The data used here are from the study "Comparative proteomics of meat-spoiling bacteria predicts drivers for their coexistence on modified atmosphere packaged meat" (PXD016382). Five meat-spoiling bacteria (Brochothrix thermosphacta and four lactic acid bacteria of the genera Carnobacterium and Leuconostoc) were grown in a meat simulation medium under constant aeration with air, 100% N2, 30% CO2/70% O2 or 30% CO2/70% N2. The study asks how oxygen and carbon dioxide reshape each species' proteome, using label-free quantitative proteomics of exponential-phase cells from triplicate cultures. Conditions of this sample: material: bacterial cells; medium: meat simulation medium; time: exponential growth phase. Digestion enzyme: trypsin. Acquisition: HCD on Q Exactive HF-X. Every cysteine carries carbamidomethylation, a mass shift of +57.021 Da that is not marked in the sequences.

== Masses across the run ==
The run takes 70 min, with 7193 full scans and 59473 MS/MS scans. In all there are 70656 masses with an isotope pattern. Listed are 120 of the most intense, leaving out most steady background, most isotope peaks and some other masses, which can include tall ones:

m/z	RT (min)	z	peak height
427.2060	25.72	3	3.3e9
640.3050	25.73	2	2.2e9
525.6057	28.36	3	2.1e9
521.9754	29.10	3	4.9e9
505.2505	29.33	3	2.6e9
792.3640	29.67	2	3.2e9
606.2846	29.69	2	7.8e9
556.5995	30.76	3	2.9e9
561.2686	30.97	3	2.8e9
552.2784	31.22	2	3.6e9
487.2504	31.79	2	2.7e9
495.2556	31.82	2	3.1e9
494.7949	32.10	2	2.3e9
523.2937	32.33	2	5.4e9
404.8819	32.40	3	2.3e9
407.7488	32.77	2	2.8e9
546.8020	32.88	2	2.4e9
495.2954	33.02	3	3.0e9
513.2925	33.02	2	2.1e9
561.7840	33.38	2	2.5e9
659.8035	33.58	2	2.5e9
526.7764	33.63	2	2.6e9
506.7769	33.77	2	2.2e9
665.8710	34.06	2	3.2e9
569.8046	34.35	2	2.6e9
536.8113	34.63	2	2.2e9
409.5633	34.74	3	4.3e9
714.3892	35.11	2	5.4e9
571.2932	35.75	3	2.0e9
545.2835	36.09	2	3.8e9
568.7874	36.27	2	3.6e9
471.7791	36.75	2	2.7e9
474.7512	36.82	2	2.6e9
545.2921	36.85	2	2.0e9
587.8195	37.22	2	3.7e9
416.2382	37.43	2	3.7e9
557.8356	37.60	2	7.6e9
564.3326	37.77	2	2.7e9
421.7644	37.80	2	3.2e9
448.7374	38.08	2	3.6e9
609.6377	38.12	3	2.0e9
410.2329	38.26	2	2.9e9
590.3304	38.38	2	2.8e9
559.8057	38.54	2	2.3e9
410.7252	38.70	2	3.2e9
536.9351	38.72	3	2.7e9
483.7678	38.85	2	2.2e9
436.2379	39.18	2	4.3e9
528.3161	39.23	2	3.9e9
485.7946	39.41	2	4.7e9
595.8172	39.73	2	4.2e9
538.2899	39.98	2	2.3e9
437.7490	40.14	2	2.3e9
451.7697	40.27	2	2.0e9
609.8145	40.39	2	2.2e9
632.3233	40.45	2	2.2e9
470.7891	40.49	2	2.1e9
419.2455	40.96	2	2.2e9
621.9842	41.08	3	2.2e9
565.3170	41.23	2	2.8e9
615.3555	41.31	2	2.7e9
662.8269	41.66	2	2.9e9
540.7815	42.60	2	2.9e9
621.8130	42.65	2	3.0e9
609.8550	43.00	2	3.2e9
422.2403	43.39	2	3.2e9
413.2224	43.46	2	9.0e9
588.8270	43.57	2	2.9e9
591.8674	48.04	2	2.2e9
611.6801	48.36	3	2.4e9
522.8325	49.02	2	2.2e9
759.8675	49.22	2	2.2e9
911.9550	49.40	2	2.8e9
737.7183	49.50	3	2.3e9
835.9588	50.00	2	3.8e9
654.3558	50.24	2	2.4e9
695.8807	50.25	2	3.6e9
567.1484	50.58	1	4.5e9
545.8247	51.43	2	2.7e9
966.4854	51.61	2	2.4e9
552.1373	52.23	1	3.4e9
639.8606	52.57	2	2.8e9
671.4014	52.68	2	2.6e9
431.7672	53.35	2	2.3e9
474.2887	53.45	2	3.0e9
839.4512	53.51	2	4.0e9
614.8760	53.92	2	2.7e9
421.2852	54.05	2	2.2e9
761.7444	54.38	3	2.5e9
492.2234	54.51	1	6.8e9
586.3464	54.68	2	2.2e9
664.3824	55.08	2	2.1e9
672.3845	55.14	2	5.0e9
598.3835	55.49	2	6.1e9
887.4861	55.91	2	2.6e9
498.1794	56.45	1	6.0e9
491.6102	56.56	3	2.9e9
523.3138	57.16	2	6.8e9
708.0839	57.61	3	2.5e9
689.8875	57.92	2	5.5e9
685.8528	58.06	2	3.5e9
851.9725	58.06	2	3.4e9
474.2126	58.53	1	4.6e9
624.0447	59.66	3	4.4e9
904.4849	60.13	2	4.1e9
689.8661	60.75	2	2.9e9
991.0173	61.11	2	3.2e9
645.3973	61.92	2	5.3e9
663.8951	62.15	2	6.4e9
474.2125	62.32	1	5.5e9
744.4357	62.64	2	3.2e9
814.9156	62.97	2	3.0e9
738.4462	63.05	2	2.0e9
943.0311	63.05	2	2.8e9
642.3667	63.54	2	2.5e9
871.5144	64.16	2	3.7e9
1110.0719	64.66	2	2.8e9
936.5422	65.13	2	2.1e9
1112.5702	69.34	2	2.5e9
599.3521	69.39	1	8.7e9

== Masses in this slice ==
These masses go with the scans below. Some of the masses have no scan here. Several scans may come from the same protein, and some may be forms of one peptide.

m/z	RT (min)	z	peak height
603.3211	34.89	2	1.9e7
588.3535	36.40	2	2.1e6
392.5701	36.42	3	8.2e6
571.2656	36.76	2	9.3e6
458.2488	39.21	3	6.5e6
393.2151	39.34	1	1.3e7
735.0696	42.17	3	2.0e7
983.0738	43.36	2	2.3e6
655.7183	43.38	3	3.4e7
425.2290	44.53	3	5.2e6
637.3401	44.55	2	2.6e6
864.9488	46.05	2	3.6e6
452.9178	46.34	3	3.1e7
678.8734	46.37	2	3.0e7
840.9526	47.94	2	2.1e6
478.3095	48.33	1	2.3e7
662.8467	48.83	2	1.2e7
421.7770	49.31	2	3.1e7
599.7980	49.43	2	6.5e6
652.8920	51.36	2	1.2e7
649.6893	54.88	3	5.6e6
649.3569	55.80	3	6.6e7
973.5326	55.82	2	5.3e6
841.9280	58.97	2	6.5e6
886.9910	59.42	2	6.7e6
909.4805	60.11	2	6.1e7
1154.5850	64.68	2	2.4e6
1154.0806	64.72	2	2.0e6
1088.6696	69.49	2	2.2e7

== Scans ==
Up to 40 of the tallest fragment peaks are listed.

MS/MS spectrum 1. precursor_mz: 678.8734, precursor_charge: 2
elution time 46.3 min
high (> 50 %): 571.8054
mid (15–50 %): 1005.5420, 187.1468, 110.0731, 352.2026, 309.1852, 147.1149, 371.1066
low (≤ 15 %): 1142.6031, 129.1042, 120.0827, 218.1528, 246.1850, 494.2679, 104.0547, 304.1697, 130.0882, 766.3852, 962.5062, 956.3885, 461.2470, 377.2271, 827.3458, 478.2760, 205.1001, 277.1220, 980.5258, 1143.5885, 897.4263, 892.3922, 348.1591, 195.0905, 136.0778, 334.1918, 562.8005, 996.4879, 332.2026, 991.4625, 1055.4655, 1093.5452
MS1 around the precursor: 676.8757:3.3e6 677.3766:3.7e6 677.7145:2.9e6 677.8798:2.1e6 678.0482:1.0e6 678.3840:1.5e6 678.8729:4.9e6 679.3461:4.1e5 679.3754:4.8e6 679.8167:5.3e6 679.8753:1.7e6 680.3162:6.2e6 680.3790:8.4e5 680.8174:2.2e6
Peaks accounted for: 147.1149 y(1); 246.1850 y(2); 377.2271 y(3); 478.2760 y(4); 1005.5420 y(9); 1142.6031 y(10); 571.8054 y(10)(2+); 352.2026 b(3); 766.3852 b(7); 980.5258 b(9); 129.1042 y(1)-H2O; 130.0882 y(1)-NH3; 461.2470 y(4)-NH3; 494.2679 y(9)-H2O(2+); 562.8005 y(10)-H2O(2+); 334.1918 b(3)-H2O; 962.5062 b(9)-H2O; 1093.5452 b(10)-H2O; 187.1468 a(2); 195.0905 internal-HG; 104.0547 immonium M; 110.0731 immonium H
Likeliest peptide: TIHGDEILTMVK - 0.99
Protein: PepSY domain-containing protein (CKN69_08380, A0A7Z8G3Y6)

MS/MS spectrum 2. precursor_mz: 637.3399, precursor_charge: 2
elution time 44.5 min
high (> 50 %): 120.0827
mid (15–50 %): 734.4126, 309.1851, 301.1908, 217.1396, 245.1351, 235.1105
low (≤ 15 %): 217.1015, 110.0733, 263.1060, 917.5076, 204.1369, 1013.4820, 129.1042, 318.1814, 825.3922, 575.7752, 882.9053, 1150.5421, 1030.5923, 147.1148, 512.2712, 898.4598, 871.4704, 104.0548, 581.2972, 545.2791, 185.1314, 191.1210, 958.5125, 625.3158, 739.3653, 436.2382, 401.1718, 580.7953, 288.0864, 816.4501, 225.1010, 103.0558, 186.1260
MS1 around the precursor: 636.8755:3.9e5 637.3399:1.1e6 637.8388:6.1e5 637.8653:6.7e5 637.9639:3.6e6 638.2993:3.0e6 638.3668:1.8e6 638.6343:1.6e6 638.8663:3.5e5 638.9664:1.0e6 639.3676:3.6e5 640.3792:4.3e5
Peaks accounted for: 734.4126 y(6); 871.4704 y(7); 436.2382 y(7)(2+); 958.5125 y(8); 545.2791 y(9)(2+); 580.7953 y(10)(2+); 185.1314 b(2); 104.0548 immonium M; 110.0733 immonium H; 120.0827 immonium F; 581.2972 y(10)(2+) 13C
Likeliest peptide: LAMSHPMIAFR - 0.90
Protein: DNA mismatch repair protein MutL (mutL, A0A7Z8CXD0)
Probable second peptide in the scan: FDGDVEVHDGYFNVNGK/3 at m/z 637.96, with 147.1148 y(1); 204.1369 y(2); 263.1060 b(2); 318.1814 y(3); 898.4598 y(8); 1013.4820 y(9); 1150.5421 y(10)

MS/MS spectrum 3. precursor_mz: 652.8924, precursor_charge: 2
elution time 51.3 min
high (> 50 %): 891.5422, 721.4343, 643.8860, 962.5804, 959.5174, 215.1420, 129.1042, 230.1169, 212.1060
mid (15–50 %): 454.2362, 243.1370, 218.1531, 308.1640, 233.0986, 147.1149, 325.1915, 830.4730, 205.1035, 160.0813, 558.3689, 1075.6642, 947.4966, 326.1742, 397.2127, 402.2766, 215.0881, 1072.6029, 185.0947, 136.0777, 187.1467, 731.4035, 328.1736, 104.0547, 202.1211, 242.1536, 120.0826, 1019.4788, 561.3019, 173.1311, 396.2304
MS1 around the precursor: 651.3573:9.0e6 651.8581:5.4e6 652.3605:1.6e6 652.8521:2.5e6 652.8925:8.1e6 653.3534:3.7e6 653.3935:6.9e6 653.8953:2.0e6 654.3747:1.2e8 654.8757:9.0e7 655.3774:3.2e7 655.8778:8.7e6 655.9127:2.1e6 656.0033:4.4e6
Peaks accounted for: 147.1149 y(1); 218.1531 y(2); 402.2766 y(4); 558.3689 y(6); 721.4343 y(7); 891.5422 y(9); 962.5804 y(10); 1075.6642 y(11); 230.1169 b(2); 129.1042 y(1)-H2O; 212.1060 b(2)-H2O; 325.1915 b(3)-H2O; 326.1742 b(3)-NH3; 396.2304 b(4)-H2O; 397.2127 b(4)-NH3; 454.2362 b(5)-NH3; 202.1211 a(2); 643.8860 p-H2O(2+); 187.1467 internal-TL-CO; 215.1420 internal-TL; 242.1536 internal-LAG; 136.0777 immonium Y
Likeliest peptide: QTLAGIYGVAIAK - 0.99
Protein: DNA mismatch repair protein MutL (mutL, A0A7Z8CXD0)

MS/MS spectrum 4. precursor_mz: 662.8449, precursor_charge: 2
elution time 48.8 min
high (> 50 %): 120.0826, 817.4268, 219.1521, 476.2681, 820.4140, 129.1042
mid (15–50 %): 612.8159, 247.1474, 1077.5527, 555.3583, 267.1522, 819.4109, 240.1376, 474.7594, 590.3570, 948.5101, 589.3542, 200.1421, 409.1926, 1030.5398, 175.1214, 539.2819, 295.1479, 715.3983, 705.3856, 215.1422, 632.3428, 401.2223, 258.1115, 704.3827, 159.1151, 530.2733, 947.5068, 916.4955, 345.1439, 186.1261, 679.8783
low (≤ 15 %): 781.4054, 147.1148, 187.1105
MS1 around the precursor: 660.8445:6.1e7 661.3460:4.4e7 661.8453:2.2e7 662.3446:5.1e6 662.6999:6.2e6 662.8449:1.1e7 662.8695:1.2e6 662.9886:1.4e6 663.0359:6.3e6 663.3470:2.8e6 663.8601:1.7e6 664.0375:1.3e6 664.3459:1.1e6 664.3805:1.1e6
Peaks accounted for: 175.1214 y(1); 632.3428 y(5); 817.4268 y(7); 916.4955 y(8); 1030.5398 y(9); 295.1479 b(2); 409.1926 b(3); 267.1522 a(2); 345.1439 internal-SEQ; 120.0826 immonium F
Likeliest peptide: FFNVGQLSEQR - 0.99
Protein: Transcriptional regulatory protein (CKN69_07245, A0A2R8A3S7)

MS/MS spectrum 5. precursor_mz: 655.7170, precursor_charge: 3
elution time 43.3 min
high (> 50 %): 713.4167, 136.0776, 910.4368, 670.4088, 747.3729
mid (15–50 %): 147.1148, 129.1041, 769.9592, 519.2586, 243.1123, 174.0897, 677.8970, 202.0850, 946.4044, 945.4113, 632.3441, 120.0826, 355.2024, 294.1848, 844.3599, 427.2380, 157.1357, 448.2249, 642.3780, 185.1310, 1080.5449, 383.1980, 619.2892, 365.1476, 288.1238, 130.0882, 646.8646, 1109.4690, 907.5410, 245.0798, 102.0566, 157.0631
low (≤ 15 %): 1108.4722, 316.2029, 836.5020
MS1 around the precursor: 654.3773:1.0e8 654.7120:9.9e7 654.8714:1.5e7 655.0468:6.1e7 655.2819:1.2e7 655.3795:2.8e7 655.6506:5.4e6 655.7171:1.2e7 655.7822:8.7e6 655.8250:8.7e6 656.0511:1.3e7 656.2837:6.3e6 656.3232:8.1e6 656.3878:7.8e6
Peaks accounted for: 147.1148 y(1); 642.3780 y(12)(2+); 677.8970 y(13)(2+); 713.4167 y(14)(2+); 769.9592 y(15)(2+); 185.1310 b(2); 427.2380 b(4); 129.1041 y(1)-H2O; 130.0882 y(1)-NH3; 157.1357 a(2); 355.2024 internal-PASV; 102.0566 immonium E
Likeliest peptide: LANQIAAGEVIERPASVVK - 0.90
Protein: DNA mismatch repair protein MutL (mutL, A0A7Z8CXD0)
Probable second peptide in the scan: NSYTGCMMAFK/2 at m/z 655.28, with 202.0850 b(2); 294.1848 y(2); 365.1476 b(3); 844.3599 y(7); 945.4113 y(8); 1108.4722 y(9)

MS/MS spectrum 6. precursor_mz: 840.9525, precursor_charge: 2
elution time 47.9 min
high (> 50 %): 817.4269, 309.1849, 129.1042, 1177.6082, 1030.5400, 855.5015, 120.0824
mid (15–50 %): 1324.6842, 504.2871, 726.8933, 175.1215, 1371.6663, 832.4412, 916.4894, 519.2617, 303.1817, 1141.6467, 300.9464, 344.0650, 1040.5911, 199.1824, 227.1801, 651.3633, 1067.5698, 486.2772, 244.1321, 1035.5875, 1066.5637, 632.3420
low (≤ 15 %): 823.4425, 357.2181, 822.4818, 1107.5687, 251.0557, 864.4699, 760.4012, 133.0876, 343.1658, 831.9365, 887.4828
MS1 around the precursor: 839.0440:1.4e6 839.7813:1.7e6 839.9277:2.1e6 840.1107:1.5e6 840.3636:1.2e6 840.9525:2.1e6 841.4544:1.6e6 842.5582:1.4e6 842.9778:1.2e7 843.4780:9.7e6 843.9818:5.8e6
Against scan 4, the neutral mass is about 356.22 Da heavier. The peaks in common include scan 4's y(1), y(5), y(7), y(8) and y(9). Shifted by that mass: that scan's b(2) to 651.3633 (b(5) here).
Peaks accounted for: 175.1215 y(1); 303.1817 y(2); 519.2617 y(4); 632.3420 y(5); 760.4012 y(6); 817.4269 y(7); 916.4894 y(8); 1030.5400 y(9); 1177.6082 y(10); 1324.6842 y(11); 726.8933 y(12)(2+); 357.2181 b(3); 504.2871 b(4); 651.3633 b(5); 864.4699 b(7); 486.2772 b(4)-H2O; 831.9365 p-H2O(2+); 832.4412 p-NH3(2+); 244.1321 internal-DK; 120.0824 immonium F
Likeliest peptide: LDKFFNVGQLSEQR - 0.99
Protein: Transcriptional regulatory protein (CKN69_07245, A0A2R8A3S7)

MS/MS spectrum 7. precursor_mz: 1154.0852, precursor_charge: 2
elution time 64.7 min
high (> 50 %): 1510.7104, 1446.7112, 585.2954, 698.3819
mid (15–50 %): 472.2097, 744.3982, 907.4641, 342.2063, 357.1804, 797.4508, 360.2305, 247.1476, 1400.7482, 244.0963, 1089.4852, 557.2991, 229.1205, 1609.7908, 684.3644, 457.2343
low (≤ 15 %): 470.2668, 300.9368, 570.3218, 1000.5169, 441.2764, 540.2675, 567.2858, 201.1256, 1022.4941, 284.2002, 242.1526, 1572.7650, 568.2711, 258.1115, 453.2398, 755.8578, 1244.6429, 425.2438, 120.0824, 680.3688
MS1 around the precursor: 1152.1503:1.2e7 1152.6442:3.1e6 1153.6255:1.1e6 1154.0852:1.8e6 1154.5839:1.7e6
Peaks accounted for: 744.3982 y(7); 907.4641 y(8); 1022.4941 y(9); 1510.7104 y(13); 755.8578 y(13)(2+); 1609.7908 y(14); 229.1205 b(2); 357.1804 b(3); 472.2097 b(4); 585.2954 b(5); 698.3819 b(6); 797.4508 b(7); 1446.7112 y(13)-CH4SO; 567.2858 b(5)-H2O; 568.2711 b(5)-NH3; 680.3688 b(6)-H2O; 201.1256 a(2); 557.2991 a(5); 242.1526 internal-LQ; 244.0963 internal-QD; 342.2063 internal-DLL; 441.2764 internal-DLLV; 470.2668 internal-LQDL
Likeliest peptide: DLQDLLVPMM[Oxidation]LDYPNSDAIK - 0.50; or DLQDLLVPM[Oxidation]MLDYPNSDAIK - 0.40
The fragments leave the site open.
Protein: DNA mismatch repair protein MutL (mutL, A0A7Z8CXD0)

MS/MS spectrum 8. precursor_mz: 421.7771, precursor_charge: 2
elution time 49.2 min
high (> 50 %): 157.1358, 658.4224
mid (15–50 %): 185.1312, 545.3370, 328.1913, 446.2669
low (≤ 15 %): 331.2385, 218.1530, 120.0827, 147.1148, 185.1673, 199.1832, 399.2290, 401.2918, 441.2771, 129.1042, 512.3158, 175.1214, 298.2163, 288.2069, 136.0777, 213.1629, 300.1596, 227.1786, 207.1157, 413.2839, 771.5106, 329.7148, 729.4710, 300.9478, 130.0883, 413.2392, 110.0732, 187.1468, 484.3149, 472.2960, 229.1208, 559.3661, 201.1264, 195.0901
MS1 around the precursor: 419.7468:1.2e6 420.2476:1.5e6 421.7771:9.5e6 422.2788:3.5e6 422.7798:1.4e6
Peaks accounted for: 147.1148 y(1); 218.1530 y(2); 331.2385 y(3); 446.2669 y(4); 545.3370 y(5); 658.4224 y(6); 329.7148 y(6)(2+); 771.5106 y(7); 185.1312 b(2); 298.2163 b(3); 512.3158 b(5); 129.1042 y(1)-H2O; 130.0883 y(1)-NH3; 201.1264 y(2)-NH3; 157.1358 a(2); 185.1673 internal-LV-CO; 199.1832 internal-LL-CO; 213.1629 internal-LV; 227.1786 internal-LL; 229.1208 internal-DL; 300.1596 internal-DLA; 328.1913 internal-LVD; 399.2290 internal-VDLA; 441.2771 internal-LLVD
Likeliest peptide: ALLVDLAK - 0.99
Protein: DNA mismatch repair protein MutL (mutL, A0A7Z8CXD0)

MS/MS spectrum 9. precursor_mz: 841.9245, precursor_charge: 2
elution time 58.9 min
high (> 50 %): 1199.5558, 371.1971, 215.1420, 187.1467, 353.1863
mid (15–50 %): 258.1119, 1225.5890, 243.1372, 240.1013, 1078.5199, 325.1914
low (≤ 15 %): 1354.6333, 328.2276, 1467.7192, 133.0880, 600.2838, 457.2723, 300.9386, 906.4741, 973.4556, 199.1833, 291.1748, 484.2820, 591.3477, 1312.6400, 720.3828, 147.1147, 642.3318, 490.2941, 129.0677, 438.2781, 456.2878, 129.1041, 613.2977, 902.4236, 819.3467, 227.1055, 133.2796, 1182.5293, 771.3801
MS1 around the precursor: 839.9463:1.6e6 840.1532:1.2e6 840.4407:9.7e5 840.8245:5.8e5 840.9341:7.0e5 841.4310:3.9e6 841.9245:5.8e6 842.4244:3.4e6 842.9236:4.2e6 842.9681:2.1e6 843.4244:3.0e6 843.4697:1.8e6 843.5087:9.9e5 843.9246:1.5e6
Peaks accounted for: 147.1147 y(1); 642.3318 y(5); 771.3801 y(6); 902.4236 y(7); 973.4556 y(8); 1199.5558 y(10); 600.2838 y(10)(2+); 1312.6400 y(11); 258.1119 b(2); 371.1971 b(3); 484.2820 b(4); 129.1041 y(1)-H2O; 1182.5293 y(10)-NH3; 240.1013 b(2)-H2O; 353.1863 b(3)-H2O; 456.2878 a(4); 227.1055 internal-PE
Likeliest peptide: EQLIPEAMENFSFK - 0.99
Protein: DNA mismatch repair protein MutL (mutL, A0A7Z8CXD0)

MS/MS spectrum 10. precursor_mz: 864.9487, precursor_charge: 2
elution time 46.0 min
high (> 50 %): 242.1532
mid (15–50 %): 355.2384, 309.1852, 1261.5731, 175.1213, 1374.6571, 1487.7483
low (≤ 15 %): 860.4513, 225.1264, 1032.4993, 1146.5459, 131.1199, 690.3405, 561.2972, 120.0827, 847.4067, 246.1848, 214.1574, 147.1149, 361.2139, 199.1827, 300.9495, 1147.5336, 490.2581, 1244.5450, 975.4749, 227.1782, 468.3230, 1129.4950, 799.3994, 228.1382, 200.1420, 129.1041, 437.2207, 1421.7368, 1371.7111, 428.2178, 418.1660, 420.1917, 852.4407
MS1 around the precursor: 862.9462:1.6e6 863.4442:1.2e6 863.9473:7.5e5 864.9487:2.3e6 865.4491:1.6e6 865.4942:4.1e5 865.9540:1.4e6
Peaks accounted for: 147.1149 y(1); 246.1848 y(2); 361.2139 y(3); 490.2581 y(4); 561.2972 y(5); 690.3405 y(6); 860.4513 y(8); 975.4749 y(9); 1032.4993 y(10); 1146.5459 y(11); 1261.5731 y(12); 1374.6571 y(13); 1487.7483 y(14); 242.1532 b(2); 355.2384 b(3); 468.3230 b(4); 129.1041 y(1)-H2O; 1244.5450 y(12)-NH3; 799.3994 y(15)-H2O(2+); 225.1264 b(2)-NH3; 214.1574 a(2); 199.1827 internal-II-CO; 227.1782 internal-II
Likeliest peptide: IQIIDNGDGIEAEDVK - 0.99
Protein: DNA mismatch repair protein MutL (mutL, A0A7Z8CXD0)

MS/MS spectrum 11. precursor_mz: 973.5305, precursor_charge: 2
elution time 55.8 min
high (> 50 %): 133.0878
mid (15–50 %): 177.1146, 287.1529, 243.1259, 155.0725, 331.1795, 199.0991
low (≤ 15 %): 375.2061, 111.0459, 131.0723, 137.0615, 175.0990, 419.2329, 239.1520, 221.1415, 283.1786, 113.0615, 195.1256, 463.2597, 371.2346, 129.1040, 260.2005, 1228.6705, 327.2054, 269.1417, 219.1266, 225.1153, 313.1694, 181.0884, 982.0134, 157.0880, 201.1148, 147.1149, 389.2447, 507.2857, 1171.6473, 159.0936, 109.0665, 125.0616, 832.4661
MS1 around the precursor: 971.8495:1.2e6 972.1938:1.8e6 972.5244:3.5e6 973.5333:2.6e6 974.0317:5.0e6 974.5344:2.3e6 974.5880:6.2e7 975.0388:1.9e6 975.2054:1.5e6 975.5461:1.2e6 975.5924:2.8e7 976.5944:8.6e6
Peaks accounted for: 147.1149 y(1); 260.2005 y(2); 389.2447 y(3); 832.4661 y(7); 1171.6473 y(10); 1228.6705 y(11); 129.1040 y(1)-H2O; 371.2346 y(3)-H2O; 159.0936 immonium W
Likeliest peptide: KAFLEEGPIEGSWIELK - 0.90
Protein: PepSY domain-containing protein (CKN69_08380, A0A7Z8G3Y6)

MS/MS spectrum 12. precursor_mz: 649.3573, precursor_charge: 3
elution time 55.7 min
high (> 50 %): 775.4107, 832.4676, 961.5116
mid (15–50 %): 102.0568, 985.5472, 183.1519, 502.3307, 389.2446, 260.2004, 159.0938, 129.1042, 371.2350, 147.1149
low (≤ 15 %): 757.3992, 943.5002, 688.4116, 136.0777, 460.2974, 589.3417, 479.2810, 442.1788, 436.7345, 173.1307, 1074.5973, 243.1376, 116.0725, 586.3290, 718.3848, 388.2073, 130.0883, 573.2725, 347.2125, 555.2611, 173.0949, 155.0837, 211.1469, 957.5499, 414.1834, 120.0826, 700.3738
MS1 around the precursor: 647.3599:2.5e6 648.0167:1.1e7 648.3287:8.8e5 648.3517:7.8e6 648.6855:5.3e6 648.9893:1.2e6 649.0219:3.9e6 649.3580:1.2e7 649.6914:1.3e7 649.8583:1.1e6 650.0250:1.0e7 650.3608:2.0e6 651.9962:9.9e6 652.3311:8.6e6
The same neutral mass as scan 11, at another charge and at about the same time. The peaks in common include scan 11's y(1), y(2), y(3) and y(7).
Peaks accounted for: 147.1149 y(1); 260.2004 y(2); 389.2446 y(3); 502.3307 y(4); 688.4116 y(5); 832.4676 y(7); 961.5116 y(8); 1074.5973 y(9); 586.3290 y(10)(2+); 347.2125 b(3); 460.2974 b(4); 589.3417 b(5); 718.3848 b(6); 775.4107 b(7); 388.2073 b(7)(2+); 436.7345 b(8)(2+); 985.5472 b(9); 129.1042 y(1)-H2O; 130.0883 y(1)-NH3; 371.2350 y(3)-H2O; 943.5002 y(8)-H2O; 700.3738 b(6)-H2O; 757.3992 b(7)-H2O; 957.5499 a(9); 155.0837 internal-GP; 183.1519 internal-PI-CO; 211.1469 internal-PI; 243.1376 internal-LE; 102.0568 immonium E; 120.0826 immonium F; 159.0938 immonium W
Likeliest peptide: KAFLEEGPIEGSWIELK - 0.99
Protein: PepSY domain-containing protein (CKN69_08380, A0A7Z8G3Y6)

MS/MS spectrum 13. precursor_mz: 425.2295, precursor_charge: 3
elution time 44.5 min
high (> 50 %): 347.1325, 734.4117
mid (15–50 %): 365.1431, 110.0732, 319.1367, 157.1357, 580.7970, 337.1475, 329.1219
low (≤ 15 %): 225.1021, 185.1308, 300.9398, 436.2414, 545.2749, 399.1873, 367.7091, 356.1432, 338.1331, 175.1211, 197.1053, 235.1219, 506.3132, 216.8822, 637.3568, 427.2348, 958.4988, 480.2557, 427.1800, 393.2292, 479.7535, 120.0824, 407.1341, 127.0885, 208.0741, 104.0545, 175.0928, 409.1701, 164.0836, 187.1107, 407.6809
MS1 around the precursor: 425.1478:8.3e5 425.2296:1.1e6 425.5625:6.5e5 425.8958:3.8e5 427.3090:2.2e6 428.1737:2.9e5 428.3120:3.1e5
The same neutral mass as scan 2, at another charge and at about the same time. Recurring here: scan 2's b(2), y(6), y(7)(2+), y(8), y(9)(2+) and y(10)(2+).
Peaks accounted for: 175.1211 y(1); 393.2292 y(3); 506.3132 y(4); 637.3568 y(5); 734.4117 y(6); 367.7091 y(6)(2+); 436.2414 y(7)(2+); 958.4988 y(8); 479.7535 y(8)(2+); 545.2749 y(9)(2+); 580.7970 y(10)(2+); 185.1308 b(2); 157.1357 a(2); 197.1053 internal-SH-CO; 225.1021 internal-SH; 235.1219 internal-HP; 338.1331 internal-MSH-H2O; 356.1432 internal-MSH; 427.1800 internal-AMSH; 104.0545 immonium M; 110.0732 immonium H; 120.0824 immonium F; 480.2557 y(8)(2+) 13C
Likeliest peptide: LAMSHPMIAFR - 0.99
Protein: DNA mismatch repair protein MutL (mutL, A0A7Z8CXD0)

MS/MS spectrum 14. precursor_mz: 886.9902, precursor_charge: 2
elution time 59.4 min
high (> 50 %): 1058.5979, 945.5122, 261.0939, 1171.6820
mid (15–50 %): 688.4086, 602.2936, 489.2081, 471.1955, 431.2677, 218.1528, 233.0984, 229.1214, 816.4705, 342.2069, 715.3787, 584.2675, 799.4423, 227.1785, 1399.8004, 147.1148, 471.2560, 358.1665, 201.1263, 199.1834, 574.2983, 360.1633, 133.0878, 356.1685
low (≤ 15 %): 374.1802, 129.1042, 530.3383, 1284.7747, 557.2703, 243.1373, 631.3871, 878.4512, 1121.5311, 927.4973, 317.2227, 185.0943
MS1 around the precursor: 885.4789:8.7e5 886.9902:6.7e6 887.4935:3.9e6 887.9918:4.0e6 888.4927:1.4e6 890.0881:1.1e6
Peaks accounted for: 147.1148 y(1); 218.1528 y(2); 317.2227 y(3); 431.2677 y(4); 530.3383 y(5); 631.3871 y(6); 688.4086 y(7); 816.4705 y(8); 945.5122 y(9); 1058.5979 y(10); 1171.6820 y(11); 1284.7747 y(12); 1399.8004 y(13); 261.0939 b(2); 374.1802 b(3); 489.2081 b(4); 602.2936 b(5); 715.3787 b(6); 129.1042 y(1)-H2O; 201.1263 y(2)-NH3; 799.4423 y(8)-NH3; 927.4973 y(9)-H2O; 356.1685 b(3)-H2O; 471.1955 b(4)-H2O; 233.0984 a(2); 574.2983 a(5); 199.1834 internal-LL-CO; 227.1785 internal-LL; 229.1214 internal-ID; 243.1373 internal-LE; 342.2069 internal-IDL; 360.1633 internal-MID
Likeliest peptide: EMIDLLLEQGTVNVAK - 0.99
Protein: DNA mismatch repair protein MutL (mutL, A0A7Z8CXD0)

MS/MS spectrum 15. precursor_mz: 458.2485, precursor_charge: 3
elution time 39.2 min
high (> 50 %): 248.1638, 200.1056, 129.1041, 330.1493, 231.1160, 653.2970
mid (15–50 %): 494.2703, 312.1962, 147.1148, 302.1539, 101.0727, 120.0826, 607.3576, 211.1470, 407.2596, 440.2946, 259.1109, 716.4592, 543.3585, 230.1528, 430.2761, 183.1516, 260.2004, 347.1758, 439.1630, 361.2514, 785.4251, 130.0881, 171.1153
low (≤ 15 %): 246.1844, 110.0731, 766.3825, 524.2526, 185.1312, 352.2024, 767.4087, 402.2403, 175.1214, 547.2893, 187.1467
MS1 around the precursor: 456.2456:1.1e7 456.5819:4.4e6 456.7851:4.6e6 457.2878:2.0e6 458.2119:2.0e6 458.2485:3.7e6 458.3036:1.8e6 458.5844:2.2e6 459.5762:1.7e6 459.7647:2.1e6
Compared with scan 1, the neutral mass is about 15.99 Da heavier. Recurring here: scan 1's b(3), b(7), y(1) and y(2). Moved by the same mass: scan 1's y(4) to 494.2703.
Peaks accounted for: 147.1148 y(1); 246.1844 y(2); 494.2703 y(4); 607.3576 y(5); 352.2024 b(3); 524.2526 b(5); 653.2970 b(6); 766.3825 b(7); 129.1041 y(1)-H2O; 130.0881 y(1)-NH3; 543.3585 y(5)-CH4SO; 187.1467 a(2); 439.1630 internal-HGDE; 110.0731 immonium H
Likeliest peptide: TIHGDEILTM[Oxidation]VK - 0.99
Protein: PepSY domain-containing protein (CKN69_08380, A0A7Z8G3Y6)

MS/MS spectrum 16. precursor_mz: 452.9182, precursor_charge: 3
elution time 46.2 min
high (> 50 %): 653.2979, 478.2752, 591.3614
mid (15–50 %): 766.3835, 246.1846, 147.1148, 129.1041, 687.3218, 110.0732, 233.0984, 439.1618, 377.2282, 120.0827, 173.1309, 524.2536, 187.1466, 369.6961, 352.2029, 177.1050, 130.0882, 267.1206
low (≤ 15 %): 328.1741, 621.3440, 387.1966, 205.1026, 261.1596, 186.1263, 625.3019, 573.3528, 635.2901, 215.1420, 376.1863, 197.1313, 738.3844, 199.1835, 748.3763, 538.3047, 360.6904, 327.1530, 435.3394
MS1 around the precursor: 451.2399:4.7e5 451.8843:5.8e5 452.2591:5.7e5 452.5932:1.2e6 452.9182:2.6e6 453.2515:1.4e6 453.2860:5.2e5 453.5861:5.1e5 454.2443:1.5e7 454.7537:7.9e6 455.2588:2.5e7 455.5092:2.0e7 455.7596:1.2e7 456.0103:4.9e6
The same neutral mass as scan 1, at another charge and at about the same time. The peaks in common include scan 1's b(3), b(7), y(1), y(2), y(3) and y(4).
Peaks accounted for: 147.1148 y(1); 246.1846 y(2); 377.2282 y(3); 478.2752 y(4); 591.3614 y(5); 215.1420 b(2); 352.2029 b(3); 524.2536 b(5); 653.2979 b(6); 327.1530 b(6)(2+); 766.3835 b(7); 129.1041 y(1)-H2O; 130.0882 y(1)-NH3; 573.3528 y(5)-H2O; 197.1313 b(2)-H2O; 635.2901 b(6)-H2O; 748.3763 b(7)-H2O; 187.1466 a(2); 625.3019 a(6); 738.3844 a(7); 205.1026 internal-TM-CO; 233.0984 internal-TM; 439.1618 internal-HGDE; 110.0732 immonium H
Likeliest peptide: TIHGDEILTMVK - 0.99
Protein: PepSY domain-containing protein (CKN69_08380, A0A7Z8G3Y6)

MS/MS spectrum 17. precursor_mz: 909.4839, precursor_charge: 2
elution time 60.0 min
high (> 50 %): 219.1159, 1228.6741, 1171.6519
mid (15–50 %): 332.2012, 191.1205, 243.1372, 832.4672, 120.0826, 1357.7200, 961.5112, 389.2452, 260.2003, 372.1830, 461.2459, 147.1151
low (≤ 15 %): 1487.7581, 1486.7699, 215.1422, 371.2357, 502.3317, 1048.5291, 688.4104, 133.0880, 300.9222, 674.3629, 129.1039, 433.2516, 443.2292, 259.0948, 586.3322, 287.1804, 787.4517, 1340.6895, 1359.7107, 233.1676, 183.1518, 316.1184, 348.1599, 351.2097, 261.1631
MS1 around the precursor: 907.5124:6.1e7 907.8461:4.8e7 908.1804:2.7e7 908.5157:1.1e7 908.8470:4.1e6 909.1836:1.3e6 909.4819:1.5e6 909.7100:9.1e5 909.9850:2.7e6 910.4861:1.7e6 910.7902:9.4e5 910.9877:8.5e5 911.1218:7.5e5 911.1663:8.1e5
Compared with scan 11, the neutral mass is about 128.09 Da lighter. Recurring here: that scan's y(1), y(2), y(3), y(7), y(10) and y(11).
Peaks accounted for: 147.1151 y(1); 260.2003 y(2); 389.2452 y(3); 502.3317 y(4); 688.4104 y(5); 832.4672 y(7); 961.5112 y(8); 1171.6519 y(10); 586.3322 y(10)(2+); 1228.6741 y(11); 1357.7200 y(12); 1486.7699 y(13); 219.1159 b(2); 332.2012 b(3); 461.2459 b(4); 129.1039 y(1)-H2O; 371.2357 y(3)-H2O; 1340.6895 y(12)-NH3; 191.1205 a(2); 433.2516 a(4); 215.1422 internal-LE-CO; 233.1676 internal-FL-CO; 243.1372 internal-LE; 259.0948 internal-EE; 261.1631 internal-FL; 316.1184 internal-EEG; 372.1830 internal-LEE; 120.0826 immonium F
Likeliest peptide: AFLEEGPIEGSWIELK - 0.99
Protein: PepSY domain-containing protein (CKN69_08380, A0A7Z8G3Y6)

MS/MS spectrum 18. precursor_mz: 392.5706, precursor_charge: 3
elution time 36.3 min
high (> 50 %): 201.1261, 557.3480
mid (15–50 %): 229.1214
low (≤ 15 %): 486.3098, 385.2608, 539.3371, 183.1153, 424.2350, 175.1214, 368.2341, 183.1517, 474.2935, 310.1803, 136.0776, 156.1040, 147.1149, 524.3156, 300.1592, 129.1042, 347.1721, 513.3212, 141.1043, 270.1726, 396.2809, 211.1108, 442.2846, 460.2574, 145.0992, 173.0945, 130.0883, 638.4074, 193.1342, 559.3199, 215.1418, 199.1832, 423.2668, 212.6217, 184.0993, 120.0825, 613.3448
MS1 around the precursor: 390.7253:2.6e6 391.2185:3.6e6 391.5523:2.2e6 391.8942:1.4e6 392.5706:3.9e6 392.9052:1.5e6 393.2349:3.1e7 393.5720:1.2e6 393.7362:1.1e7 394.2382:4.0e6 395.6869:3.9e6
Peaks accounted for: 147.1149 y(1); 310.1803 y(2); 423.2668 y(3); 524.3156 y(4); 474.2935 y(8)(2+); 229.1214 b(2); 129.1042 y(1)-H2O; 130.0883 y(1)-NH3; 211.1108 b(2)-H2O; 424.2350 b(4)-H2O; 212.6217 b(4)-H2O(2+); 201.1261 a(2); 215.1418 internal-IT; 136.0776 immonium Y
Likeliest peptide: EVGRPITLYK - 0.99
Protein: Transcriptional regulatory protein (CKN69_07245, A0A2R8A3S7)

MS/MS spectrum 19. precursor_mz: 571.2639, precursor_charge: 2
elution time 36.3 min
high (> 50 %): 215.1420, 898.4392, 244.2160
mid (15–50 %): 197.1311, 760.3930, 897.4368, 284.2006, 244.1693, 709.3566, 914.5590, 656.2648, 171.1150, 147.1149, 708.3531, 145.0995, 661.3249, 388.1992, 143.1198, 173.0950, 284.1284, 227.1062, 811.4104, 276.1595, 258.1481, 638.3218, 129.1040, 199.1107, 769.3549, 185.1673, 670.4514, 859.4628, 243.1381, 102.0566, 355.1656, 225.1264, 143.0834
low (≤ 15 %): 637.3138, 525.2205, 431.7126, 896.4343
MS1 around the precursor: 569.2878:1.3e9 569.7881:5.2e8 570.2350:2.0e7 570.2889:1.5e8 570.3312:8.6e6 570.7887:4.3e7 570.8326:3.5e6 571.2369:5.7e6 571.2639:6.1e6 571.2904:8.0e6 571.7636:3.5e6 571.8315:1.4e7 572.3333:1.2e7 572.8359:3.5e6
Peaks accounted for: 147.1149 y(1); 525.2205 y(4); 656.2648 y(5); 769.3549 y(6); 129.1040 y(1)-H2O; 284.1284 b(3)-H2O; 355.1656 b(4)-H2O; 102.0566 a(1); 173.0950 a(2)
Likeliest peptide: EATAIMMSCK - 0.90
Protein: DNA mismatch repair protein MutL (mutL, A0A7Z8CXD0)

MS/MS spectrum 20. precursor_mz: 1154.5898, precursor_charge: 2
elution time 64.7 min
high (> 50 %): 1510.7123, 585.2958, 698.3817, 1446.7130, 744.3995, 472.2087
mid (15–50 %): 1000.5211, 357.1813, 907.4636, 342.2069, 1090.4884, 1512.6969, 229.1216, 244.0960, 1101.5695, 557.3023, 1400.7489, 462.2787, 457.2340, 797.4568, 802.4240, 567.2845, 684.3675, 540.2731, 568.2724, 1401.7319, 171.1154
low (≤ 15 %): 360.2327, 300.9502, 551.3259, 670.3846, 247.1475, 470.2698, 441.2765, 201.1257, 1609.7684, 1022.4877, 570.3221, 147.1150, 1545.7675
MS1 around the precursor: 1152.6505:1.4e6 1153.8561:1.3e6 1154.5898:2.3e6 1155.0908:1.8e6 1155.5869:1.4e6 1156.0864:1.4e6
Peaks accounted for: 147.1150 y(1); 744.3995 y(7); 907.4636 y(8); 1022.4877 y(9); 1510.7123 y(13); 1609.7684 y(14); 229.1216 b(2); 357.1813 b(3); 472.2087 b(4); 585.2958 b(5); 698.3817 b(6); 797.4568 b(7); 1446.7130 y(13)-CH4SO; 567.2845 b(5)-H2O; 568.2724 b(5)-NH3; 1545.7675 b(13)-H2O; 201.1257 a(2); 557.3023 a(5); 670.3846 a(6); 244.0960 internal-QD; 342.2069 internal-DLL; 441.2765 internal-DLLV; 470.2698 internal-LQDL
Likeliest peptide: DLQDLLVPMM[Oxidation]LDYPNSDAIK isolated at M+1 - 0.65; or DLQDLLVPM[Oxidation]MLDYPNSDAIK isolated at M+1 - 0.35
The fragments leave the site open.
Protein: DNA mismatch repair protein MutL (mutL, A0A7Z8CXD0)

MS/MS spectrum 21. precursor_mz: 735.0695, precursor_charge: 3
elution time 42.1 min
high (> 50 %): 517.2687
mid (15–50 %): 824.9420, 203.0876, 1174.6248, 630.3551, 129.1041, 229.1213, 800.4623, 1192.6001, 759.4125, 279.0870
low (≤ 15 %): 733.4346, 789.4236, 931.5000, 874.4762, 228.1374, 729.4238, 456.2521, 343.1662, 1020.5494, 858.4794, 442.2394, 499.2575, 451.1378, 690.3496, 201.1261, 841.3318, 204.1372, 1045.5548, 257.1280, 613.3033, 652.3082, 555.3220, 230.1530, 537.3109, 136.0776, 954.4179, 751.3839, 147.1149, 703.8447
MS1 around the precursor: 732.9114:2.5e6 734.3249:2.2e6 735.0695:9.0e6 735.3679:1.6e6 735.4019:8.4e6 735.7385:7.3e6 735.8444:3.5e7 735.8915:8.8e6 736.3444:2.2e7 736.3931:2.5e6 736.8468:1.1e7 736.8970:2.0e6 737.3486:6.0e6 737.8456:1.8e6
Peaks accounted for: 147.1149 y(1); 537.3109 y(4); 733.4346 y(6); 1174.6248 y(10); 789.4236 y(14)(2+); 824.9420 y(15)(2+); 874.4762 y(16)(2+); 931.5000 y(17)(2+); 1045.5548 y(19)(2+); 229.1213 b(2); 456.2521 b(4); 555.3220 b(5); 129.1041 y(1)-H2O; 201.1261 a(2); 343.1662 internal-DLN; 442.2394 internal-DLNV; 136.0776 immonium Y
Likeliest peptide: IDLNVASSTKPESQPVYQVK - 0.99
Protein: DNA mismatch repair protein MutL (mutL, A0A7Z8CXD0)
Probable second peptide in the scan: M[Oxidation]MGDGYAVIPTDGK/2 at m/z 735.84, with 204.1372 y(2); 279.0870 b(2); 451.1378 b(4); 517.2687 y(5); 630.3551 y(6); 729.4238 y(7); 800.4623 y(8); 841.3318 b(8); 954.4179 b(9); 1020.5494 y(10); 1192.6001 y(12)

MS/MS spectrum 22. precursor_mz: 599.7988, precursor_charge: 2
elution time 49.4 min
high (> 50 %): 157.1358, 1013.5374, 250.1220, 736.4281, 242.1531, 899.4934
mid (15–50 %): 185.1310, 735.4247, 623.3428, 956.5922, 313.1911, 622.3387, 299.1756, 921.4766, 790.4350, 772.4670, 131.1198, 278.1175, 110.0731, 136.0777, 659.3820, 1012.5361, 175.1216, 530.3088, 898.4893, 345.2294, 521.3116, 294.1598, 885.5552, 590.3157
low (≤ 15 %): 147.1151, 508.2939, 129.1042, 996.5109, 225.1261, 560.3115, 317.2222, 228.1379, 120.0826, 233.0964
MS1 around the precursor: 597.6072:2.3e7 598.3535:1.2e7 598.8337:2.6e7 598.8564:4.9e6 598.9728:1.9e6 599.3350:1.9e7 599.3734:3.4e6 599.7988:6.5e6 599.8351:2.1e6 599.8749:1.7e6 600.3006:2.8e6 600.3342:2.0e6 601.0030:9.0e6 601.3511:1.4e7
Peaks accounted for: 175.1216 y(1); 590.3157 y(5); 790.4350 y(7); 921.4766 y(8); 278.1175 b(2); 250.1220 a(2); 136.0777 immonium Y
Likeliest peptide: NYMSIMINGR - 0.90
Protein: DNA mismatch repair protein MutL (mutL, A0A7Z8CXD0)

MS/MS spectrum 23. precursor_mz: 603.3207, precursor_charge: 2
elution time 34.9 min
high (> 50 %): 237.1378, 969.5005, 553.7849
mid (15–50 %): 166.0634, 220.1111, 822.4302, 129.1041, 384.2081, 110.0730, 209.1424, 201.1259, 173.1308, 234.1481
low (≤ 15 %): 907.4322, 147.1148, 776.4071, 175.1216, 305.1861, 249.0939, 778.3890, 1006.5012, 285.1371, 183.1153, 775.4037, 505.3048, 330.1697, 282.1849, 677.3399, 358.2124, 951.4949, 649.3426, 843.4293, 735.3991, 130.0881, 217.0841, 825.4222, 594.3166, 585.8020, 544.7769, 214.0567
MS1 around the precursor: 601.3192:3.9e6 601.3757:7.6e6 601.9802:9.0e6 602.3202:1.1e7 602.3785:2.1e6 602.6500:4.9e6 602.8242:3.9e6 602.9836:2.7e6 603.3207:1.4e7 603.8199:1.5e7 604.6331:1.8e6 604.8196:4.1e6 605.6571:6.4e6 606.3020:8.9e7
Peaks accounted for: 147.1148 y(1); 234.1481 y(2); 305.1861 y(3); 505.3048 y(5); 735.3991 y(7); 822.4302 y(8); 969.5005 y(9); 553.7849 y(10)(2+); 237.1378 b(2); 384.2081 b(3); 129.1041 y(1)-H2O; 130.0881 y(1)-NH3; 951.4949 y(9)-H2O; 544.7769 y(10)-H2O(2+); 209.1424 a(2); 594.3166 p-H2O(2+); 217.0841 internal-ES; 285.1371 internal-HF; 330.1697 internal-ESL; 110.0730 immonium H
Likeliest peptide: VHFSTESLASK - 0.99
Protein: Transcriptional regulatory protein (CKN69_07245, A0A2R8A3S7)
Probable second peptide in the scan: VTVEEVNAAM[Oxidation]K/2 at m/z 603.81, with 201.1259 b(2); 649.3426 y(6); 778.3890 y(7); 907.4322 y(8); 1006.5012 y(9)

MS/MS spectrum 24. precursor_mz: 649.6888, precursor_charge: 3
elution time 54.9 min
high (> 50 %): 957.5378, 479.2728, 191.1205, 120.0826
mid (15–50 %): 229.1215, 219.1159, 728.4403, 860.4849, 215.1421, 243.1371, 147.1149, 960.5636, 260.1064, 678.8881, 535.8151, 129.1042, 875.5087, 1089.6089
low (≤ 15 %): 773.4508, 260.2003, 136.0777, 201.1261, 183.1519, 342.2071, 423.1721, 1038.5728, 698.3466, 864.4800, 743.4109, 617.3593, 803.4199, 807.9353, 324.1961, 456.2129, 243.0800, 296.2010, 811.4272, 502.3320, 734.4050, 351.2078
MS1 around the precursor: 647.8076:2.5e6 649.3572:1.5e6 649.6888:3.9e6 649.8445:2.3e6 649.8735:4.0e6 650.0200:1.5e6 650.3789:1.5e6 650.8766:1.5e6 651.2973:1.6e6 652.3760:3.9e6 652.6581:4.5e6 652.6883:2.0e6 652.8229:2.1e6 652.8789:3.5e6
Peaks accounted for: 147.1149 y(1); 960.5636 y(8); 1089.6089 y(9); 678.8881 y(12)(2+); 743.4109 y(13)(2+); 807.9353 y(14)(2+); 864.4800 y(15)(2+); 219.1159 b(2); 129.1042 y(1)-H2O; 734.4050 y(13)-H2O(2+); 191.1205 a(2); 120.0826 immonium F
Likeliest peptide: AFLEEGPIEGSWIELKK isolated at M+1 - 0.90
Protein: PepSY domain-containing protein (CKN69_08380, A0A7Z8G3Y6)

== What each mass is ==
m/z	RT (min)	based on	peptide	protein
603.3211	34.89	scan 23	VHFSTESLASK	Transcriptional regulatory protein (A0A2R8A3S7)
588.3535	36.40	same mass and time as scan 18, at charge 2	EVGRPITLYK	Transcriptional regulatory protein (A0A2R8A3S7)
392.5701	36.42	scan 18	EVGRPITLYK	Transcriptional regulatory protein (A0A2R8A3S7)
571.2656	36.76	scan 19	EATAIMMSCK	mutL
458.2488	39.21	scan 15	TIHGDEILTM[Oxidation]VK	PepSY domain-containing protein (A0A7Z8G3Y6)
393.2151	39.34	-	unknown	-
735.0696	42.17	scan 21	IDLNVASSTKPESQPVYQVK	mutL
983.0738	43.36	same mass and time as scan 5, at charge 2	LANQIAAGEVIERPASVVK	mutL
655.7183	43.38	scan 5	LANQIAAGEVIERPASVVK	mutL
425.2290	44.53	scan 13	LAMSHPMIAFR	mutL
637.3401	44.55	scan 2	LAMSHPMIAFR	mutL
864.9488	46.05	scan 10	IQIIDNGDGIEAEDVK	mutL
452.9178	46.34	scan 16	TIHGDEILTMVK	PepSY domain-containing protein (A0A7Z8G3Y6)
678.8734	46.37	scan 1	TIHGDEILTMVK	PepSY domain-containing protein (A0A7Z8G3Y6)
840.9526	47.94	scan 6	LDKFFNVGQLSEQR	Transcriptional regulatory protein (A0A2R8A3S7)
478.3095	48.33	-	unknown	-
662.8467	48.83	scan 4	FFNVGQLSEQR	Transcriptional regulatory protein (A0A2R8A3S7)
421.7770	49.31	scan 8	ALLVDLAK	mutL
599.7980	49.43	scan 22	NYMSIMINGR	mutL
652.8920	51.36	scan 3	QTLAGIYGVAIAK	mutL
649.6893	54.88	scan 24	AFLEEGPIEGSWIELKK isolated at M+1	PepSY domain-containing protein (A0A7Z8G3Y6)
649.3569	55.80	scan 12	KAFLEEGPIEGSWIELK	PepSY domain-containing protein (A0A7Z8G3Y6)
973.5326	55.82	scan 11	KAFLEEGPIEGSWIELK	PepSY domain-containing protein (A0A7Z8G3Y6)
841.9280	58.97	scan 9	EQLIPEAMENFSFK	mutL
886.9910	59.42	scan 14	EMIDLLLEQGTVNVAK	mutL
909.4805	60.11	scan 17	AFLEEGPIEGSWIELK	PepSY domain-containing protein (A0A7Z8G3Y6)
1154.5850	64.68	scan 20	DLQDLLVPMM[Oxidation]LDYPNSDAIK isolated at M+1 (site uncertain)	mutL
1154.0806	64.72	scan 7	DLQDLLVPMM[Oxidation]LDYPNSDAIK (site uncertain)	mutL
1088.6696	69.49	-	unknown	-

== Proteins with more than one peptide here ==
- Scans 1, 11, 12, 15, 16, 17 and 24: 4 peptides of PepSY domain-containing protein (CKN69_08380, A0A7Z8G3Y6). These scans cover residues 37-66 of its 111 residues.
- Scans 2, 3, 5, 7, 8, 9, 10, 13, 14, 19, 20, 21 and 22: 11 peptides of DNA mismatch repair protein MutL (mutL, A0A7Z8CXD0). These scans cover residues 11-29, 55-70, 177-187, 206-218, 247-256, 328-341, 356-375, 516-535, 578-593, 596-605 and 621-628 of its 661 residues.
- Scans 4, 6, 18 and 23: 4 peptides of Transcriptional regulatory protein (CKN69_07245, A0A2R8A3S7). These scans cover residues 136-149, 178-188 and 217-226 of its 239 residues.